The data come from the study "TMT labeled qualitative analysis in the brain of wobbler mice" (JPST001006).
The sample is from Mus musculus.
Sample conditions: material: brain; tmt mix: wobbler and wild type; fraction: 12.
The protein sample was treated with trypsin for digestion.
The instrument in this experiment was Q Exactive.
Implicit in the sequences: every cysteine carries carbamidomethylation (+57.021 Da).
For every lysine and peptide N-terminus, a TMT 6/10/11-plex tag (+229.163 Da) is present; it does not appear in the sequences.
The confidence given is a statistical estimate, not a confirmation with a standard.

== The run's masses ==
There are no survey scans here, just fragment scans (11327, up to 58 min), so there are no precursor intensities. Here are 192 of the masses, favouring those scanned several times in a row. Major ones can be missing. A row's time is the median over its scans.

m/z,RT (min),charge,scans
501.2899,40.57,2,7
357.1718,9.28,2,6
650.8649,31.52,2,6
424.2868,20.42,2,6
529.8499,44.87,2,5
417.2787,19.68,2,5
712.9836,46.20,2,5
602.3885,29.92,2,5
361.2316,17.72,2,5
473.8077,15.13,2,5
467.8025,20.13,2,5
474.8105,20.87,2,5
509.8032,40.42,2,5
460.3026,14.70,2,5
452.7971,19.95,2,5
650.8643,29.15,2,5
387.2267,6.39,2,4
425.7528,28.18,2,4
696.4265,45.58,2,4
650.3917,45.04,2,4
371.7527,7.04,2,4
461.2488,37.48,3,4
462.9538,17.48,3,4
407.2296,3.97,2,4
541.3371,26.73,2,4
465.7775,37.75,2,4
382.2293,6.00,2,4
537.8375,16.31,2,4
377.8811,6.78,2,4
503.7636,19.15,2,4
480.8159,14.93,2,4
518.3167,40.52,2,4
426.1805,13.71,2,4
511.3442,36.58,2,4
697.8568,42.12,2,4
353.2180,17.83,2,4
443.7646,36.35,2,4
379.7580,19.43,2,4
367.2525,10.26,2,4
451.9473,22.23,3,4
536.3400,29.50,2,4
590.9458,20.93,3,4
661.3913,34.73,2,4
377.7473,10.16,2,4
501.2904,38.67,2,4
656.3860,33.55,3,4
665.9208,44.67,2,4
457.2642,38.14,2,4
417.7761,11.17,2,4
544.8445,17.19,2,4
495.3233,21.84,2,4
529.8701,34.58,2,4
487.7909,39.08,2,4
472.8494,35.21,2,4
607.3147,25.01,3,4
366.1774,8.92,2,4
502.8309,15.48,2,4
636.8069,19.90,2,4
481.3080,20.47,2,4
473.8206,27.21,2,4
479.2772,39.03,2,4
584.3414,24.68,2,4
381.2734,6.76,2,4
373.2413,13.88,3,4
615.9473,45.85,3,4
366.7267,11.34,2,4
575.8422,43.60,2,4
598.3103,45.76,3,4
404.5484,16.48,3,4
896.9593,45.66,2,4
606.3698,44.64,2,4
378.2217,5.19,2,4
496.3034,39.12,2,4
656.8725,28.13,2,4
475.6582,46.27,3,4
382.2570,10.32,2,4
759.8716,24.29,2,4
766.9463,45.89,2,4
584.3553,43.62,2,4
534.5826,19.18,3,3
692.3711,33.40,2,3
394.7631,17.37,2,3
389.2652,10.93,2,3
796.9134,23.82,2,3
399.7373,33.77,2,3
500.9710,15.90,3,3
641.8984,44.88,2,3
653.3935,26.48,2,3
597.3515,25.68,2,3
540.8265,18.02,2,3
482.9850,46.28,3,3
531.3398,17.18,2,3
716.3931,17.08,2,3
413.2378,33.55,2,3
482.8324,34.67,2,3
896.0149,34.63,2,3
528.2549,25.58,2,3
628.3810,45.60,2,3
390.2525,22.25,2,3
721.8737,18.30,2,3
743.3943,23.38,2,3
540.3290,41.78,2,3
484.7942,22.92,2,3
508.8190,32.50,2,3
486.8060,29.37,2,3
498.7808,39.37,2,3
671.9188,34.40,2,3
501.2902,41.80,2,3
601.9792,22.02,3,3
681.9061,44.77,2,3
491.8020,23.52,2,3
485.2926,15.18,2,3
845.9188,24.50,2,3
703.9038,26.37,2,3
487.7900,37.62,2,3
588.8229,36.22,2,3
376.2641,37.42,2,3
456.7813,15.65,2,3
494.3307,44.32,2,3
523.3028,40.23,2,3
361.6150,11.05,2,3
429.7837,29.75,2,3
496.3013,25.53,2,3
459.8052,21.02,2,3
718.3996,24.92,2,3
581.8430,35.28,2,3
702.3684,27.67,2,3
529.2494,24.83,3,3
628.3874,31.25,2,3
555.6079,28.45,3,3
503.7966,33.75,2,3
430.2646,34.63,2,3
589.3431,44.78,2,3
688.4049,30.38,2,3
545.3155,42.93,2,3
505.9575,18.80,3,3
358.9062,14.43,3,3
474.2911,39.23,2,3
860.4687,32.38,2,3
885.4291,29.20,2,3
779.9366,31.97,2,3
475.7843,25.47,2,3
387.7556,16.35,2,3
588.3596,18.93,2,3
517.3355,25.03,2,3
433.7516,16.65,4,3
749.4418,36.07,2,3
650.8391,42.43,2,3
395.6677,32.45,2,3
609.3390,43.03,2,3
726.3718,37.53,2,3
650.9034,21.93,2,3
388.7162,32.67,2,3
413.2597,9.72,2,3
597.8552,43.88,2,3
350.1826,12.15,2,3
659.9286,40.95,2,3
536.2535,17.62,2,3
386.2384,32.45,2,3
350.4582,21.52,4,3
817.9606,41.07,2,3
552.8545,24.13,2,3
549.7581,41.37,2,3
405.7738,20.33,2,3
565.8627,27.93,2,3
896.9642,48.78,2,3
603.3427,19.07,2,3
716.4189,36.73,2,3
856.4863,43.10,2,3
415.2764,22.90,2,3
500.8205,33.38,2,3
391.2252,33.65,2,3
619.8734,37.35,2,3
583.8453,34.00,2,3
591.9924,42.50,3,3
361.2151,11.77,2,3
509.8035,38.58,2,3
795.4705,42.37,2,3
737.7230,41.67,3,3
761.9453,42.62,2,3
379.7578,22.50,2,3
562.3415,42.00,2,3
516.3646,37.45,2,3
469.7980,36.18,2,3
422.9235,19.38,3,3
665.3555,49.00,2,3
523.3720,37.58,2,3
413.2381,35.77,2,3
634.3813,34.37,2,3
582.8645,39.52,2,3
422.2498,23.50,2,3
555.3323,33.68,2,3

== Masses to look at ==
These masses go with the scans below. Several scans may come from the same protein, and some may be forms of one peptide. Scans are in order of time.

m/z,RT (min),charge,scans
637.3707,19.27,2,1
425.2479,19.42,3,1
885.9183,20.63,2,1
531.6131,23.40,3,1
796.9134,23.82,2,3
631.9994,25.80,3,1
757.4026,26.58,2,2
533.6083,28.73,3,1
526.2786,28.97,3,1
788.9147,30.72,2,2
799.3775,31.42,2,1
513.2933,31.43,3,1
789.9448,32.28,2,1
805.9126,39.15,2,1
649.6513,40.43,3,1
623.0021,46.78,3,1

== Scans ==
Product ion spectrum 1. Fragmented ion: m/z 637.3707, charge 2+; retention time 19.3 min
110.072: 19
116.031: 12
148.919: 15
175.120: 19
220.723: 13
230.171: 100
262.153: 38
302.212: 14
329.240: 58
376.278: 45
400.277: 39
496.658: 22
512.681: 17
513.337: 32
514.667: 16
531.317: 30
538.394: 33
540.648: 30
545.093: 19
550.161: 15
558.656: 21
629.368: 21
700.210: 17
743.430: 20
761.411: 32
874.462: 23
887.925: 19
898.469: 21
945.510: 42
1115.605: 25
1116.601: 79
Ions assigned: 376.28 (y1+) | 513.34 (y2+) | 743.43 (y4+) | 874.46 (y5+) | 945.51 (y6+) | 329.24 (b1+) | 400.28 (b2+) | 531.32 (b3+) | 761.41 (b5+) | 898.47 (b6+) | 110.07 (immonium H) | 230.17 (intact tag)
Rank 1: VAMTEHK
Reliability: 98%
Source protein: Sodium/potassium-transporting ATPase subunit alpha-3 (Atp1a3, Q6PIC6)

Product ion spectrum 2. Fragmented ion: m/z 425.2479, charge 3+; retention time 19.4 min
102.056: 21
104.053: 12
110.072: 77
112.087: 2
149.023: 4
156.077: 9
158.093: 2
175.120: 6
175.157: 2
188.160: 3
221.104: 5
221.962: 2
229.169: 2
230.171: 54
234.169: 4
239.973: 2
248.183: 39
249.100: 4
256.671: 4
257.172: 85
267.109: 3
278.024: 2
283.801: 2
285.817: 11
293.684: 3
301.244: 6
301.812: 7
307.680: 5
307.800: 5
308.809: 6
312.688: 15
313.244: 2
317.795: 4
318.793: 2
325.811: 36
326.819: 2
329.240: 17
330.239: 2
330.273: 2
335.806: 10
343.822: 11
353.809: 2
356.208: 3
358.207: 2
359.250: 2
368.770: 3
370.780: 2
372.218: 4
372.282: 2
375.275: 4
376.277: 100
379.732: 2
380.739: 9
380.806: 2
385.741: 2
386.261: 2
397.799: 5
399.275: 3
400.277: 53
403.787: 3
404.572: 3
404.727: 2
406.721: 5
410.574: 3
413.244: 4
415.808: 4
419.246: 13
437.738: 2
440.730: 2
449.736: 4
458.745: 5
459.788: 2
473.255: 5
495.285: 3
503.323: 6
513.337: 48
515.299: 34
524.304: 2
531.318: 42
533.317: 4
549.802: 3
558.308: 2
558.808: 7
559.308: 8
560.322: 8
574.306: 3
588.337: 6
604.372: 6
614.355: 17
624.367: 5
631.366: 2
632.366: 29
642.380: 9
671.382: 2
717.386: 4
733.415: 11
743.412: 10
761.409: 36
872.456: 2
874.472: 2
Same neutral mass as scan 1, at another charge and at about the same time. The peaks in common include scan 1's b1+, b2+, b3+, b5+, y1+, y2+ and y5+.
Ions assigned: 376.28 (y1+) | 513.34 (y2+) | 257.17 (y2++) | 642.38 (y3+) | 372.22 (y4++) | 874.47 (y5+) | 437.74 (y5++) | 473.26 (y6++) | 329.24 (b1+) | 400.28 (b2+) | 531.32 (b3+) | 632.37 (b4+) | 761.41 (b5+) | 449.74 (b6++) | 359.25 (y1-NH3+) | 624.37 (y3-H2O+) | 312.69 (y3-H2O++) | 614.36 (b4-H2O+) | 440.73 (b6-H2O++) | 301.24 (a1+) | 372.28 (a2+) | 503.32 (a3+) | 604.37 (a4+) | 733.42 (a5+) | 419.25 (p-H2O+++) | 249.10 (int EH-H2O) | 267.11 (int EH) | 102.06 (immonium E) | 104.05 (immonium M) | 110.07 (immonium H) | 230.17 (intact tag)
Rank 1: VAMTEHK
Reliability: 99%
Source protein: Sodium/potassium-transporting ATPase subunit alpha-3 (Atp1a3, Q6PIC6)

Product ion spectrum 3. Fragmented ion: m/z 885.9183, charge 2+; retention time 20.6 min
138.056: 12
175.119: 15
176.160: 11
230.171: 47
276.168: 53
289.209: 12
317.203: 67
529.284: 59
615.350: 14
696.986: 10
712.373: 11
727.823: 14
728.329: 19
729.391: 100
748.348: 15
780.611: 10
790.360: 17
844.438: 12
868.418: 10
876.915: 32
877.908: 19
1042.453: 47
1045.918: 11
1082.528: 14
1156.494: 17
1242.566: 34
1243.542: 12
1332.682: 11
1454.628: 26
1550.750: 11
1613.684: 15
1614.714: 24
Ions assigned: 175.12 (y1+) | 276.17 (y2+) | 615.35 (y5+) | 729.39 (y6+) | 1082.53 (y9+) | 1242.57 (y10+) | 1454.63 (y12+) | 727.82 (y12++) | 317.20 (b1+) | 529.28 (b3+) | 790.36 (b5+) | 1042.45 (b7+) | 1156.49 (b8+) | 748.35 (b11++) | 712.37 (y6-NH3+) | 289.21 (a1+) | 876.92 (p-H2O++) | 230.17 (intact tag) | 728.33 (y12++ isotope)
Rank 1: SPDCTHDNPLETR
Reliability: 99%
Source protein: Sodium/potassium-transporting ATPase subunit alpha-3 (Atp1a3, Q6PIC6)

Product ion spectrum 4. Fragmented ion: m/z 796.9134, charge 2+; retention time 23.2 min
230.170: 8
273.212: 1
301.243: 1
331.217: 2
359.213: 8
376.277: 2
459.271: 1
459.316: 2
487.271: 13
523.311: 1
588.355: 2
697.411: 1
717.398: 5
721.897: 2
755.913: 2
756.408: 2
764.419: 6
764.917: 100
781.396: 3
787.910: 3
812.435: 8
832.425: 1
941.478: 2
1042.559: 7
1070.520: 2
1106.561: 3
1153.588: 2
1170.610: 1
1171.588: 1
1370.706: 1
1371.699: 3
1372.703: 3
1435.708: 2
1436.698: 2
Ions assigned: 376.28 (y1+) | 523.31 (y2+) | 781.40 (y4+) | 1106.56 (y7+) | 359.21 (b1+) | 487.27 (b2+) | 697.41 (b4+) | 812.44 (b5+) | 941.48 (b6+) | 1070.52 (b7+) | 459.32 (y2-CH4SO+) | 588.36 (y3-CH4SO+) | 717.40 (y4-CH4SO+) | 832.43 (y5-CH4SO+) | 1042.56 (y7-CH4SO+) | 331.22 (a1+) | 459.27 (a2+) | 764.92 (p-CH4SO++) | 787.91 (p-H2O++) | 230.17 (intact tag)
Rank 1: EQPLDEEM(+15.99)K
Reliability: 99%
Source protein: Sodium/potassium-transporting ATPase subunit alpha-3 (Atp1a3, Q6PIC6)

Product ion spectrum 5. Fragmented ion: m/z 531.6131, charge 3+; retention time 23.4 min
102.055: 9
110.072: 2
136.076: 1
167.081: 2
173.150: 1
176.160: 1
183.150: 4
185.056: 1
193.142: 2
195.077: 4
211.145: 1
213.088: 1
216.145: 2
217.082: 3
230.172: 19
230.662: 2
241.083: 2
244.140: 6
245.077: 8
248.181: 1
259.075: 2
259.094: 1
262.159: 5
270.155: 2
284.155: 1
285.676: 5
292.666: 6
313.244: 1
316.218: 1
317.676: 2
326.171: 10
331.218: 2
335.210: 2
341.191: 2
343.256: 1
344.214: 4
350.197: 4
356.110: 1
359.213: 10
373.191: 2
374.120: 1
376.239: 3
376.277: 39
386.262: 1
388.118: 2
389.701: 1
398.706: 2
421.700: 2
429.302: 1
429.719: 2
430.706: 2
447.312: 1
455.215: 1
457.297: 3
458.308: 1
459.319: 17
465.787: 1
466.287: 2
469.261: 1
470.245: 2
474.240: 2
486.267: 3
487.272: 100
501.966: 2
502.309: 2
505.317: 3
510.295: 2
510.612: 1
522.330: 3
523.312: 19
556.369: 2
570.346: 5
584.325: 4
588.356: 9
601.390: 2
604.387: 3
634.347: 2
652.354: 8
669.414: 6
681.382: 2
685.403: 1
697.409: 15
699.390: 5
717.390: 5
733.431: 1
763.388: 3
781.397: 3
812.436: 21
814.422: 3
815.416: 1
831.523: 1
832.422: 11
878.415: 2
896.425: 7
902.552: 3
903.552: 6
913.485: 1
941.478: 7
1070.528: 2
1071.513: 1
The same neutral mass as scan 4, in a different charge state and at about the same time. Shared peaks include that scan's b2+, b4+, b5+, b6+, b7+, y1+, y2+ and y4+.
Ions assigned: 376.28 (y1+) | 523.31 (y2+) | 262.16 (y2++) | 652.35 (y3+) | 781.40 (y4+) | 896.43 (y5+) | 359.21 (b1+) | 487.27 (b2+) | 584.33 (b3+) | 697.41 (b4+) | 812.44 (b5+) | 941.48 (b6+) | 1070.53 (b7+) | 588.36 (y3-CH4SO+) | 634.35 (y3-H2O+) | 317.68 (y3-H2O++) | 763.39 (y4-H2O+) | 832.42 (y5-CH4SO+) | 878.42 (y5-H2O+) | 469.26 (b2-H2O+) | 470.25 (b2-NH3+) | 331.22 (a1+) | 669.41 (a4+) | 913.49 (a6+) | 183.15 (int PL-CO) | 211.15 (int PL) | 217.08 (int DE-CO) | 241.08 (int EE-H2O) | 245.08 (int DE) | 259.09 (int EE) | 326.17 (int PLD) | 356.11 (int DEE-H2O) | 374.12 (int DEE) | 455.22 (int PLDE) | 102.06 (immonium E) | 230.17 (intact tag)
Rank 1: EQPLDEEM(+15.99)K
Reliability: 99%
Source protein: Sodium/potassium-transporting ATPase subunit alpha-3 (Atp1a3, Q6PIC6)

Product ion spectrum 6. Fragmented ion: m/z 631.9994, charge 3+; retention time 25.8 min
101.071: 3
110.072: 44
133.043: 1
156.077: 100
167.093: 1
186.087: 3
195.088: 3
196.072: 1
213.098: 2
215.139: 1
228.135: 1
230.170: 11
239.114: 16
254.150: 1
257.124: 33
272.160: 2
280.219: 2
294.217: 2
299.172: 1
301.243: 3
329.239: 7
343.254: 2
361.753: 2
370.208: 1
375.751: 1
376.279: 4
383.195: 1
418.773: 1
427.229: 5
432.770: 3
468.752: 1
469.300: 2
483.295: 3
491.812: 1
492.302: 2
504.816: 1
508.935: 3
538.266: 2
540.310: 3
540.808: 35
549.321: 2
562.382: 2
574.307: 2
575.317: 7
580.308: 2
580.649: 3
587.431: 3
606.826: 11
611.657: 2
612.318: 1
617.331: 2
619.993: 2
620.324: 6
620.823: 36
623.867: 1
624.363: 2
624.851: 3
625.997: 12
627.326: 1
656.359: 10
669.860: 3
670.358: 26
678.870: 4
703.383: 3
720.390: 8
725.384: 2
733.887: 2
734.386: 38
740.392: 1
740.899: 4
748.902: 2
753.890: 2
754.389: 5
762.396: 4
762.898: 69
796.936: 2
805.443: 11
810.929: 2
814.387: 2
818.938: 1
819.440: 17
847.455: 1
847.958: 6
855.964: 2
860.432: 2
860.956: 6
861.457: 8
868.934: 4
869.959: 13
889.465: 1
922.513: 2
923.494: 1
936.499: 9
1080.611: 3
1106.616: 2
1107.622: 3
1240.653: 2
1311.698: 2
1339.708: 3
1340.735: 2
Ions assigned: 156.08 (y1+) | 257.12 (y2+) | 370.21 (y3+) | 427.23 (y4+) | 814.39 (y7+) | 587.43 (b1+) | 294.22 (b1++) | 375.75 (b2++) | 432.77 (b3++) | 483.30 (b4++) | 1080.61 (b5+) | 540.81 (b5++) | 620.82 (b6++) | 1339.71 (b7+) | 670.36 (b7++) | 734.39 (b8++) | 762.90 (b9++) | 819.44 (b10++) | 869.96 (b11++) | 239.11 (y2-H2O+) | 538.27 (y5-NH3+) | 725.38 (b8-H2O++) | 753.89 (b9-H2O++) | 754.39 (b9-NH3++) | 810.93 (b10-NH3++) | 860.96 (b11-H2O++) | 861.46 (b11-NH3++) | 626.00 (p-H2O+++) | 186.09 (int QG) | 215.14 (int LT) | 228.14 (int VQ) | 254.15 (int GLT-H2O) | 272.16 (int GLT) | 299.17 (int QGL) | 101.07 (immonium Q) | 110.07 (immonium H) | 133.04 (immonium C(cam)) | 230.17 (intact tag)
Rank 1: KYNTDCVQGLTH
Reliability: 99%
Source protein: Sodium/potassium-transporting ATPase subunit alpha-3 (Atp1a3, Q6PIC6)

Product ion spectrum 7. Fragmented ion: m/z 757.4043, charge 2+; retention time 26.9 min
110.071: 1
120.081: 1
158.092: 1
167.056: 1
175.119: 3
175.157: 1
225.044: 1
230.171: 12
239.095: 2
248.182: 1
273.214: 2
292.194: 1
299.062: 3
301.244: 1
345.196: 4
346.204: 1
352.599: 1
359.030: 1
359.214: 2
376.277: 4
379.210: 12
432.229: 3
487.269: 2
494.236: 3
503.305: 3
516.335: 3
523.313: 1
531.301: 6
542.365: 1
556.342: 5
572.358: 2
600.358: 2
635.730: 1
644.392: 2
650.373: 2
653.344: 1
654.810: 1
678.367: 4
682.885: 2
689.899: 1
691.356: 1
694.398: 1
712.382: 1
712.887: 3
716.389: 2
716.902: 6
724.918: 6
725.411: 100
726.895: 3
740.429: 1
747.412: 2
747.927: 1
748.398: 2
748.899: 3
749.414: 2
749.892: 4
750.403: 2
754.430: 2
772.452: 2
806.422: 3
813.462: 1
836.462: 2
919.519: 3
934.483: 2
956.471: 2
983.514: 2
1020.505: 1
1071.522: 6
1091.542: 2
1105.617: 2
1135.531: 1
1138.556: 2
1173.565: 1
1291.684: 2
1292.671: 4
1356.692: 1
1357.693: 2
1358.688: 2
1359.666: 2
Ions assigned: 376.28 (y1+) | 523.31 (y2+) | 836.46 (y5+) | 983.51 (y6+) | 345.20 (b1+) | 432.23 (b2+) | 531.30 (b3+) | 678.37 (b4+) | 806.42 (b5+) | 934.48 (b6+) | 1138.56 (b8+) | 516.34 (y3-CH4SO+) | 644.39 (y4-CH4SO+) | 691.36 (y4-NH3+) | 772.45 (y5-CH4SO+) | 919.52 (y6-CH4SO+) | 1105.62 (y8-CH4SO+) | 503.31 (a3+) | 650.37 (a4+) | 725.41 (p-CH4SO++) | 748.40 (p-H2O++) | 748.90 (p-NH3++) | 120.08 (immonium F) | 230.17 (intact tag)
Rank 1: N(+0.98)SVFQQGM(+15.99)K
Reliability: 90%
Source protein: Sodium/potassium-transporting ATPase subunit alpha-3 (Atp1a3, Q6PIC6) (or a close relative)

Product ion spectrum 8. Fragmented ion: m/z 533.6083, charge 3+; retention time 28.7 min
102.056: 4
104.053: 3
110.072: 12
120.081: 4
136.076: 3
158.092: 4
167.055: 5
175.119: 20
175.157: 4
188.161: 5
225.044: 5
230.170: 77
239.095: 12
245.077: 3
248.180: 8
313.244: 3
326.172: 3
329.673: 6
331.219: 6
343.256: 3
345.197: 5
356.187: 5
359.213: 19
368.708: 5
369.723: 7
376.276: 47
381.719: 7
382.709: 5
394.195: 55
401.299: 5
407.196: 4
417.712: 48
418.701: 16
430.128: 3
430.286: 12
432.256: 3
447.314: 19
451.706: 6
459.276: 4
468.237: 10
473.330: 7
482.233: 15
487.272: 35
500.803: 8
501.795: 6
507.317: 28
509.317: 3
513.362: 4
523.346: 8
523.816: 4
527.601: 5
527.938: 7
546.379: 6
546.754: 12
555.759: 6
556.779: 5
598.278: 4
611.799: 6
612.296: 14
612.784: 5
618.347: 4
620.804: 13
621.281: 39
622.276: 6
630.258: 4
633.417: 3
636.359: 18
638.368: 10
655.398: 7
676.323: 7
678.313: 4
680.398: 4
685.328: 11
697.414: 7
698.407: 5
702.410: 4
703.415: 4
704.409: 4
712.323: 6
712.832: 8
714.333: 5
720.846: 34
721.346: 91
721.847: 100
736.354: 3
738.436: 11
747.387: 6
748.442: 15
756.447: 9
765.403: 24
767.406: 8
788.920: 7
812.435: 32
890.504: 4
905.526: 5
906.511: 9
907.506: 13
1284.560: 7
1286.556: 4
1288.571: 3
Relative to scan 5, the neutral mass is about 5.99 Da heavier. Shared peaks include scan 5's b1+, b2+, b4+, b5+ and y1+.
Ions assigned: 376.28 (y1+) | 507.32 (y2+) | 636.36 (y3+) | 394.20 (y4++) | 451.71 (y5++) | 556.78 (y7++) | 620.80 (y8++) | 359.21 (b1+) | 487.27 (b2+) | 697.41 (b4+) | 812.44 (b5+) | 618.35 (y3-H2O+) | 611.80 (y8-H2O++) | 612.30 (y8-NH3++) | 331.22 (a1+) | 459.28 (a2+) | 527.60 (p-H2O+++) | 527.94 (p-NH3+++) | 326.17 (int PLD) | 102.06 (immonium E) | 104.05 (immonium M) | 230.17 (intact tag)
Rank 1: EQPLDEEMK, carrying a sodium ion in place of a proton (+21.982 Da) at an undetermined site
Reliability: 90%
Source protein: Sodium/potassium-transporting ATPase subunit alpha-3 (Atp1a3, Q6PIC6)

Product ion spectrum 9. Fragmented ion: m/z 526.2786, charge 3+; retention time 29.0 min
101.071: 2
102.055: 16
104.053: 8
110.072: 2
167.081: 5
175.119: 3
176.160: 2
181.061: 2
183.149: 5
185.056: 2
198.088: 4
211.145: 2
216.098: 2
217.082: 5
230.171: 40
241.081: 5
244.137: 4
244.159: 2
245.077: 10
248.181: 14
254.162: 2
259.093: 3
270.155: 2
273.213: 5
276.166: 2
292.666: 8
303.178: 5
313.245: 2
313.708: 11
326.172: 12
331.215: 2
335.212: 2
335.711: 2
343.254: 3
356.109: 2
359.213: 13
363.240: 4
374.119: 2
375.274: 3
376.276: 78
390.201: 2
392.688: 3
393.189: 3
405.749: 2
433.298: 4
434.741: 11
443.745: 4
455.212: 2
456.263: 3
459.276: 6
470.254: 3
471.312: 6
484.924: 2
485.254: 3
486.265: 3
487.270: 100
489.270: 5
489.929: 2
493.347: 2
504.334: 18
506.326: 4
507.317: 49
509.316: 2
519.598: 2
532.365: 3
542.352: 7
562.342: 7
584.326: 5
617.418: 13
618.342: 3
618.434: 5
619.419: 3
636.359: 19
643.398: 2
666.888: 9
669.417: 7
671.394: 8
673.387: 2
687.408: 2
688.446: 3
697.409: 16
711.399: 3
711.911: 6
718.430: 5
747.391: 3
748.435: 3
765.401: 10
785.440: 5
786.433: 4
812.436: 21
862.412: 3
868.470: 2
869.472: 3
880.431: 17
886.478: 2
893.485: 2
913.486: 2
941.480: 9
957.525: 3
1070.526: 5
Relative to scan 4, the neutral mass is about 16.00 Da lighter. Recurring here: scan 4's b1+, b2+, b4+, b5+, b6+, b7+ and y1+. Shifted by that mass: scan 4's y2+ to 507.32, y4+ to 765.40.
Ions assigned: 376.28 (y1+) | 507.32 (y2+) | 254.16 (y2++) | 636.36 (y3+) | 765.40 (y4+) | 880.43 (y5+) | 359.21 (b1+) | 487.27 (b2+) | 584.33 (b3+) | 697.41 (b4+) | 812.44 (b5+) | 941.48 (b6+) | 1070.53 (b7+) | 747.39 (y4-H2O+) | 862.41 (y5-H2O+) | 331.22 (a1+) | 459.28 (a2+) | 669.42 (a4+) | 913.49 (a6+) | 183.15 (int PL-CO) | 211.15 (int PL) | 217.08 (int DE-CO) | 241.08 (int EE-H2O) | 245.08 (int DE) | 259.09 (int EE) | 326.17 (int PLD) | 356.11 (int DEE-H2O) | 374.12 (int DEE) | 455.21 (int PLDE) | 101.07 (immonium Q) | 102.06 (immonium E) | 104.05 (immonium M) | 230.17 (intact tag)
Rank 1: EQPLDEEMK
Reliability: 99%
Source protein: Sodium/potassium-transporting ATPase subunit alpha-3 (Atp1a3, Q6PIC6)

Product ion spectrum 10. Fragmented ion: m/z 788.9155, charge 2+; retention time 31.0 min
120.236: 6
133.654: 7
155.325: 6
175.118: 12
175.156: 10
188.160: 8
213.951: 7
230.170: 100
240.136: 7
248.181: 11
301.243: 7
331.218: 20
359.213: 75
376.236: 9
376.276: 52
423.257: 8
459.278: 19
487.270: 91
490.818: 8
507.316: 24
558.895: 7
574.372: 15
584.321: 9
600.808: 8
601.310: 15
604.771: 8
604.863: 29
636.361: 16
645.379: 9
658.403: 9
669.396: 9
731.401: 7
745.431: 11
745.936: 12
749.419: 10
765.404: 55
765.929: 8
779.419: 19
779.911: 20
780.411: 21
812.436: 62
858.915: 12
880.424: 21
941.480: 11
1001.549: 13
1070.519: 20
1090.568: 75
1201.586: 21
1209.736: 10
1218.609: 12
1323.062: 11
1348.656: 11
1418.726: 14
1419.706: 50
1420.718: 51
The same neutral mass as scan 9, in a different charge state, but 2 min later. Shared peaks include scan 9's b5+, b6+, b7+, y1+, y2+, y3+, y4+ and y5+.
Ions assigned: 376.28 (y1+) | 507.32 (y2+) | 636.36 (y3+) | 765.40 (y4+) | 880.42 (y5+) | 1090.57 (y7+) | 1218.61 (y8+) | 359.21 (b1+) | 487.27 (b2+) | 584.32 (b3+) | 812.44 (b5+) | 941.48 (b6+) | 1070.52 (b7+) | 1201.59 (y8-NH3+) | 600.81 (y8-H2O++) | 601.31 (y8-NH3++) | 331.22 (a1+) | 459.28 (a2+) | 779.91 (p-H2O++) | 780.41 (p-NH3++) | 230.17 (intact tag)
Rank 1: EQPLDEEMK
Reliability: 99%
Source protein: Sodium/potassium-transporting ATPase subunit alpha-3 (Atp1a3, Q6PIC6)

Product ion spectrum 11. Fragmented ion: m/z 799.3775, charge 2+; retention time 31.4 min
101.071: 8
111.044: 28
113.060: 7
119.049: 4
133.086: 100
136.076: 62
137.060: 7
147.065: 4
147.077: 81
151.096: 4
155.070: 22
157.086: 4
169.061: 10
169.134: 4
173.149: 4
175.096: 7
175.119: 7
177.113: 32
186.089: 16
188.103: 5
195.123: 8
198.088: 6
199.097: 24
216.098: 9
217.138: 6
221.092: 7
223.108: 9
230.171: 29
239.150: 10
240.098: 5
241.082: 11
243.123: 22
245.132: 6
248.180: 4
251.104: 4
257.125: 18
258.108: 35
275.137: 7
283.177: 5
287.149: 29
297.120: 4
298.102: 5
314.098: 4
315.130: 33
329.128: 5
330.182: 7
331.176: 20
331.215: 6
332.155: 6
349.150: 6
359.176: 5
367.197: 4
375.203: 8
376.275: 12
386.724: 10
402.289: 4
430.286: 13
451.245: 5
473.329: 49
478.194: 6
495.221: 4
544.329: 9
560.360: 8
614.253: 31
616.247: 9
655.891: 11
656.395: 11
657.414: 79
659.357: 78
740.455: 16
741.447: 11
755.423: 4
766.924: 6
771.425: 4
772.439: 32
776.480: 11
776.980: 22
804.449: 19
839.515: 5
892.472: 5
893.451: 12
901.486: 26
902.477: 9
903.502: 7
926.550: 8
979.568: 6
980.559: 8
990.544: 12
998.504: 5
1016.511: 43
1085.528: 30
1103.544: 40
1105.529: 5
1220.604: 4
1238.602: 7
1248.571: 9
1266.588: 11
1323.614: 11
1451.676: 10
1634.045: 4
Ions assigned: 147.08 (y1+) | 275.14 (y2+) | 332.16 (y3+) | 495.22 (y4+) | 331.22 (b1+) | 430.29 (b2+) | 544.33 (b3+) | 659.36 (b4+) | 772.44 (b5+) | 901.49 (b6+) | 1016.51 (b7+) | 1103.54 (b8+) | 1266.59 (b9+) | 1323.61 (b10+) | 1451.68 (b11+) | 257.13 (y2-H2O+) | 258.11 (y2-NH3+) | 315.13 (y3-NH3+) | 478.19 (y4-NH3+) | 755.42 (b5-NH3+) | 998.50 (b7-H2O+) | 1085.53 (b8-H2O+) | 402.29 (a2+) | 1238.60 (a9+) | 349.15 (int YGQ) | 101.07 (immonium Q) | 136.08 (immonium Y) | 230.17 (intact tag)
Rank 1: TVNDLEDSYGQQ
Reliability: 99%
Source protein: Sodium/potassium-transporting ATPase subunit alpha-3 (Atp1a3, Q6PIC6)

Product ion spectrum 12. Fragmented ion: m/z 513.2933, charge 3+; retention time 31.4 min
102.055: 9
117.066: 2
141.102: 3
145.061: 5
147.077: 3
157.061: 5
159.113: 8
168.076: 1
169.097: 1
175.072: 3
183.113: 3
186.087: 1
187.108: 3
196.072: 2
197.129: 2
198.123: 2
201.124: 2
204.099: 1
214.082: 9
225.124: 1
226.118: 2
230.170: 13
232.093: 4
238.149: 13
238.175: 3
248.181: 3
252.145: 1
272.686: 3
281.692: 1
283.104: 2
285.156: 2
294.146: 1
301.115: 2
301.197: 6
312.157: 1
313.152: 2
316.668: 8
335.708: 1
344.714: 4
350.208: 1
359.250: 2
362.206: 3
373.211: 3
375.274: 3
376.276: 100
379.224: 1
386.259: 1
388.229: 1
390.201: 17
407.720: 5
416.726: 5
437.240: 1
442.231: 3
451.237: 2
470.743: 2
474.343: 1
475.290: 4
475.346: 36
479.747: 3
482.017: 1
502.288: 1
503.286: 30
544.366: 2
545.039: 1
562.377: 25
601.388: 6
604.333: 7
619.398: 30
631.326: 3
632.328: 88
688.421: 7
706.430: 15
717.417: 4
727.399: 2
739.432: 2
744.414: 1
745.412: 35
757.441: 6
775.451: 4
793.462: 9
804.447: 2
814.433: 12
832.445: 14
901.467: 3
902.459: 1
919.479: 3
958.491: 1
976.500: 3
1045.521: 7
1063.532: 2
Ions assigned: 376.28 (y1+) | 475.35 (y2+) | 238.18 (y2++) | 562.38 (y3+) | 281.69 (y3++) | 619.40 (y4+) | 706.43 (y5+) | 793.46 (y6+) | 390.20 (b1+) | 503.29 (b2+) | 632.33 (b3+) | 745.41 (b4+) | 832.45 (b5+) | 919.48 (b6+) | 976.50 (b7+) | 1063.53 (b8+) | 359.25 (y1-NH3+) | 544.37 (y3-H2O+) | 272.69 (y3-H2O++) | 601.39 (y4-H2O+) | 301.20 (y4-H2O++) | 688.42 (y5-H2O+) | 344.71 (y5-H2O++) | 775.45 (y6-H2O+) | 388.23 (y6-H2O++) | 727.40 (b4-H2O+) | 814.43 (b5-H2O+) | 901.47 (b6-H2O+) | 958.49 (b7-H2O+) | 1045.52 (b8-H2O+) | 362.21 (a1+) | 475.29 (a2+) | 604.33 (a3+) | 717.42 (a4+) | 804.45 (a5+) | 117.07 (int SG-CO) | 145.06 (int SG) | 147.08 (int SS-CO) | 157.06 (int SS-H2O) | 159.11 (int SV-CO) | 169.10 (int SV-H2O) | 175.07 (int SS) | 183.11 (int LS-H2O) | 187.11 (int SV) | 201.12 (int LS) | 214.08 (int SSG-H2O) | 232.09 (int SSG) | 102.06 (immonium E) | 230.17 (intact tag)
Rank 1: CIELSSGSVK
Reliability: 99%
Source protein: Sodium/potassium-transporting ATPase subunit alpha-3 (Atp1a3, Q6PIC6)

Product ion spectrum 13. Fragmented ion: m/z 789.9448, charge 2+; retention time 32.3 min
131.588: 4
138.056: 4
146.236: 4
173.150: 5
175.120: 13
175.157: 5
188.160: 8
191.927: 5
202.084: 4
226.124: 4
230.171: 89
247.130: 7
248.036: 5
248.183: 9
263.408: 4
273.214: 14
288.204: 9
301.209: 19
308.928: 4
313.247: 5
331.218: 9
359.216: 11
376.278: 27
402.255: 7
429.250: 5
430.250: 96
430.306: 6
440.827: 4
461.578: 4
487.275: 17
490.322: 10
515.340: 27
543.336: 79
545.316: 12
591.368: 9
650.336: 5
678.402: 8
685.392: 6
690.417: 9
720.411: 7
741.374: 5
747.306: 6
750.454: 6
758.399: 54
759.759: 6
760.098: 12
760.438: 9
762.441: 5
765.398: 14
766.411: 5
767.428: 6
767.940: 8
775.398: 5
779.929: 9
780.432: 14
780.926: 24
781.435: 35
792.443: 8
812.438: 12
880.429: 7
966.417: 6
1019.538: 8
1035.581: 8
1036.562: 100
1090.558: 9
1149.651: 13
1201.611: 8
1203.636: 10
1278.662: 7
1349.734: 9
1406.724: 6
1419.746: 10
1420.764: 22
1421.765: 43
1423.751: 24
Ions assigned: 376.28 (y1+) | 490.32 (y2+) | 591.37 (y3+) | 678.40 (y4+) | 792.44 (y5+) | 1036.56 (y7+) | 1149.65 (y8+) | 301.21 (b1+) | 430.25 (b2+) | 543.34 (b3+) | 1203.64 (b9+) | 1019.54 (y7-NH3+) | 273.21 (a1+) | 402.26 (a2+) | 515.34 (a3+) | 781.44 (p-NH3++) | 202.08 (int NS) | 230.17 (intact tag)
Rank 1: AEIPFNSTNK
Reliability: 99%
Source protein: Sodium/potassium-transporting ATPase subunit alpha-3 (Atp1a3, Q6PIC6) (or a close relative)

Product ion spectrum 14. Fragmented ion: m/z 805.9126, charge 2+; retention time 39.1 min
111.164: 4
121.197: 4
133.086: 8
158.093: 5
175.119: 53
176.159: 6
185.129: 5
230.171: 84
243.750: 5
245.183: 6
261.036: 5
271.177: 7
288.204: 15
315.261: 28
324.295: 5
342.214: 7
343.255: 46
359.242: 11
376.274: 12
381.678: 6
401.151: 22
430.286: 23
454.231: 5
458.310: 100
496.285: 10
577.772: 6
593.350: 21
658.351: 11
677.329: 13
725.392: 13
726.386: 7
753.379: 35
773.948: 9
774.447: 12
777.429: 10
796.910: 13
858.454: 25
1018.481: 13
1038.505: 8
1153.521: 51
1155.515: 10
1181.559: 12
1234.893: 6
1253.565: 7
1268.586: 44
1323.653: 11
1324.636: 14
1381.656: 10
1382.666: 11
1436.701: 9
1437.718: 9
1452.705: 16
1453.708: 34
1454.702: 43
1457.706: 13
Ions assigned: 175.12 (y1+) | 288.20 (y2+) | 359.24 (y3+) | 458.31 (y4+) | 858.45 (y8+) | 1018.48 (y9+) | 1181.56 (y10+) | 1268.59 (y11+) | 343.26 (b1+) | 430.29 (b2+) | 593.35 (b3+) | 753.38 (b4+) | 1038.51 (b7+) | 1153.52 (b8+) | 1323.65 (b10+) | 1436.70 (b11+) | 158.09 (y1-NH3+) | 271.18 (y2-NH3+) | 342.21 (y3-NH3+) | 315.26 (a1+) | 725.39 (a4+) | 796.91 (p-H2O++) | 185.13 (int AL) | 401.15 (int PGMD) | 230.17 (intact tag)
Rank 1: LSYCPGMDVALR
Reliability: 99%
Source protein: Sodium/potassium-transporting ATPase subunit alpha-3 (Atp1a3, Q6PIC6)

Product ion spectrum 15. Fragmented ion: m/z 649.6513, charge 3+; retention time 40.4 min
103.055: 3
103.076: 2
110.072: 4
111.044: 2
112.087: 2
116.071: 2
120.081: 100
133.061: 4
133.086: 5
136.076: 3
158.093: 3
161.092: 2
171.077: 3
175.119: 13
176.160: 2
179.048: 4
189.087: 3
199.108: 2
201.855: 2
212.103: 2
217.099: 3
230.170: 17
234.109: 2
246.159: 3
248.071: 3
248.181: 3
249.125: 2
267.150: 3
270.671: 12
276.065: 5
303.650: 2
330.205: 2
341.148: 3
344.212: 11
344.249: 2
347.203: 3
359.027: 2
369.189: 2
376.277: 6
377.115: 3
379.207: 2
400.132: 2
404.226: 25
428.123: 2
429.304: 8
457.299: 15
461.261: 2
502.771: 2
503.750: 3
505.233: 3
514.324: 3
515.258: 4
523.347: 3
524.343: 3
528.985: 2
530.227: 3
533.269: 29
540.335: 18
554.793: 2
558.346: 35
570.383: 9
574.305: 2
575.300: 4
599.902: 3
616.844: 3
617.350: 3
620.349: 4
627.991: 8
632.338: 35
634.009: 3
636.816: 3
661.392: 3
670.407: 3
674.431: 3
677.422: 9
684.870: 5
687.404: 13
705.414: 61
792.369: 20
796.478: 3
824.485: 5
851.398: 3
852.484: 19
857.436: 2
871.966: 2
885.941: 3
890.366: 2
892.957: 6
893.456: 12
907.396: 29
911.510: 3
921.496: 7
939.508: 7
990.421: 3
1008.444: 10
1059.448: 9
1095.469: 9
Ions assigned: 175.12 (y1+) | 246.16 (y2+) | 347.20 (y3+) | 404.23 (y4+) | 533.27 (y5+) | 632.34 (y6+) | 792.37 (y7+) | 907.40 (y8+) | 1008.44 (y9+) | 1095.47 (y10+) | 344.21 (b1+) | 457.30 (b2+) | 558.35 (b3+) | 705.41 (b4+) | 852.48 (b5+) | 939.51 (b6+) | 158.09 (y1-NH3+) | 515.26 (y5-H2O+) | 890.37 (y8-NH3+) | 540.34 (b3-H2O+) | 687.40 (b4-H2O+) | 429.30 (a2+) | 677.42 (a4+) | 824.49 (a5+) | 161.09 (int ST-CO) | 171.08 (int ST-H2O) | 189.09 (int ST) | 248.07 (int N(+0.98)C-CO) | 249.13 (int TF) | 276.07 (int N(+0.98)C) | 377.12 (int TN(+0.98)C) | 112.09 (immonium R-NH3) | 120.08 (immonium F) | 230.17 (intact tag)
Rank 1: NITFFSTN(+0.98)CVEGTAR
Reliability: 99%
Source protein: Sodium/potassium-transporting ATPase subunit alpha-3 (Atp1a3, Q6PIC6)

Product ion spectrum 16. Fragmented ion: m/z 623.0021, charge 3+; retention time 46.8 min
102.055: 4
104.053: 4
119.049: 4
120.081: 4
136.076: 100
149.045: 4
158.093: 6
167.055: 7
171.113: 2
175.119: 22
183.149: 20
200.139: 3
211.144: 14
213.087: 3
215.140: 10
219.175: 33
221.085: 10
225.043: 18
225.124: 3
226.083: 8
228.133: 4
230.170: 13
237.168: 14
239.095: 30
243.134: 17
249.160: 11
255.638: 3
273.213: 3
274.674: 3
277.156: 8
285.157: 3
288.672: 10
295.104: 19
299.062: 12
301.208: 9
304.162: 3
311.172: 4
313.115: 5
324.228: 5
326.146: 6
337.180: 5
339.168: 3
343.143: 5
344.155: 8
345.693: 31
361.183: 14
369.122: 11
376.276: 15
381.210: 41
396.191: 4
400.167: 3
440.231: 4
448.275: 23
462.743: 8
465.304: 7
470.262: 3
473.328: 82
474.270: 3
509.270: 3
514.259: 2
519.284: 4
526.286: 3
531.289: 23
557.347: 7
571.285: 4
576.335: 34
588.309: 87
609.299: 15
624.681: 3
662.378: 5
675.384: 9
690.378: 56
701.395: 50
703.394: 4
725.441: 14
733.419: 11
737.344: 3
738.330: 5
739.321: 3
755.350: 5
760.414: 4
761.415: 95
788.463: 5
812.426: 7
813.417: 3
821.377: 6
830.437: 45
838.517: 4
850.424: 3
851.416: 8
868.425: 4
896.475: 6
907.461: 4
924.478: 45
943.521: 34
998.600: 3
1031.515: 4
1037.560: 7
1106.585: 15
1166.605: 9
Ions assigned: 175.12 (y1+) | 304.16 (y2+) | 361.18 (y3+) | 474.27 (y4+) | 531.29 (y5+) | 588.31 (y6+) | 701.40 (y7+) | 830.44 (y8+) | 943.52 (y9+) | 1106.59 (y10+) | 301.21 (b1+) | 448.28 (b2+) | 576.34 (b3+) | 690.38 (b4+) | 761.42 (b5+) | 924.48 (b6+) | 1037.56 (b7+) | 1166.61 (b8+) | 158.09 (y1-NH3+) | 344.16 (y3-NH3+) | 514.26 (y5-NH3+) | 571.29 (y6-NH3+) | 812.43 (y8-H2O+) | 813.42 (y8-NH3+) | 273.21 (a1+) | 733.42 (a5+) | 171.11 (int LG) | 215.14 (int LE-CO) | 225.12 (int LE-H2O) | 228.13 (int LGG) | 243.13 (int LE) | 249.16 (int YL-CO) | 277.16 (int YL) | 285.16 (int GGLG) | 519.28 (int YLEL) | 102.06 (immonium E) | 120.08 (immonium F) | 136.08 (immonium Y) | 230.17 (intact tag)
Rank 1: AFQNAYLELGGLGER
Reliability: 99%
Source protein: Sodium/potassium-transporting ATPase subunit alpha-3 (Atp1a3, Q6PIC6) (or a close relative)

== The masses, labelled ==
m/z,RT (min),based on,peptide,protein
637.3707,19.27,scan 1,VAMTEHK,Atp1a3
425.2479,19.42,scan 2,VAMTEHK,Atp1a3
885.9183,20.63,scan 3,SPDCTHDNPLETR,Atp1a3
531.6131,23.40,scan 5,EQPLDEEM(+15.99)K,Atp1a3
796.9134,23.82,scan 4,EQPLDEEM(+15.99)K,Atp1a3
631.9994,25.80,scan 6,KYNTDCVQGLTH,Atp1a3
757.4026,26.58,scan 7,N(+0.98)SVFQQGM(+15.99)K,Atp1a3 (or a close relative)
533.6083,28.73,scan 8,EQPLDEEMK with a sodium ion in place of a proton (+21.982 Da); the site is not settled,Atp1a3
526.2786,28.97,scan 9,EQPLDEEMK,Atp1a3
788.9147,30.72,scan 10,EQPLDEEMK,Atp1a3
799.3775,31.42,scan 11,TVNDLEDSYGQQ,Atp1a3
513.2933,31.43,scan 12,CIELSSGSVK,Atp1a3
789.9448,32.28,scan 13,AEIPFNSTNK,Atp1a3 (or a close relative)
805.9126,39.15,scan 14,LSYCPGMDVALR,Atp1a3
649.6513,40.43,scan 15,NITFFSTN(+0.98)CVEGTAR,Atp1a3
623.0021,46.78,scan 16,AFQNAYLELGGLGER,Atp1a3 (or a close relative)

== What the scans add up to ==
- Scans 1, 2, 3, 4, 5, 6, 7, 8, 9, 10, 11, 12, 13, 14, 15 and 16: 11 peptides of Sodium/potassium-transporting ATPase subunit alpha-3 (Atp1a3, Q6PIC6). These scans cover residues 29-35, 44-55, 218-245, 449-458, 468-477, 517-525, 527-541, 884-895, 932-940 and 958-969 of its 1013 residues. 3 of the peptides could also come from a close relative.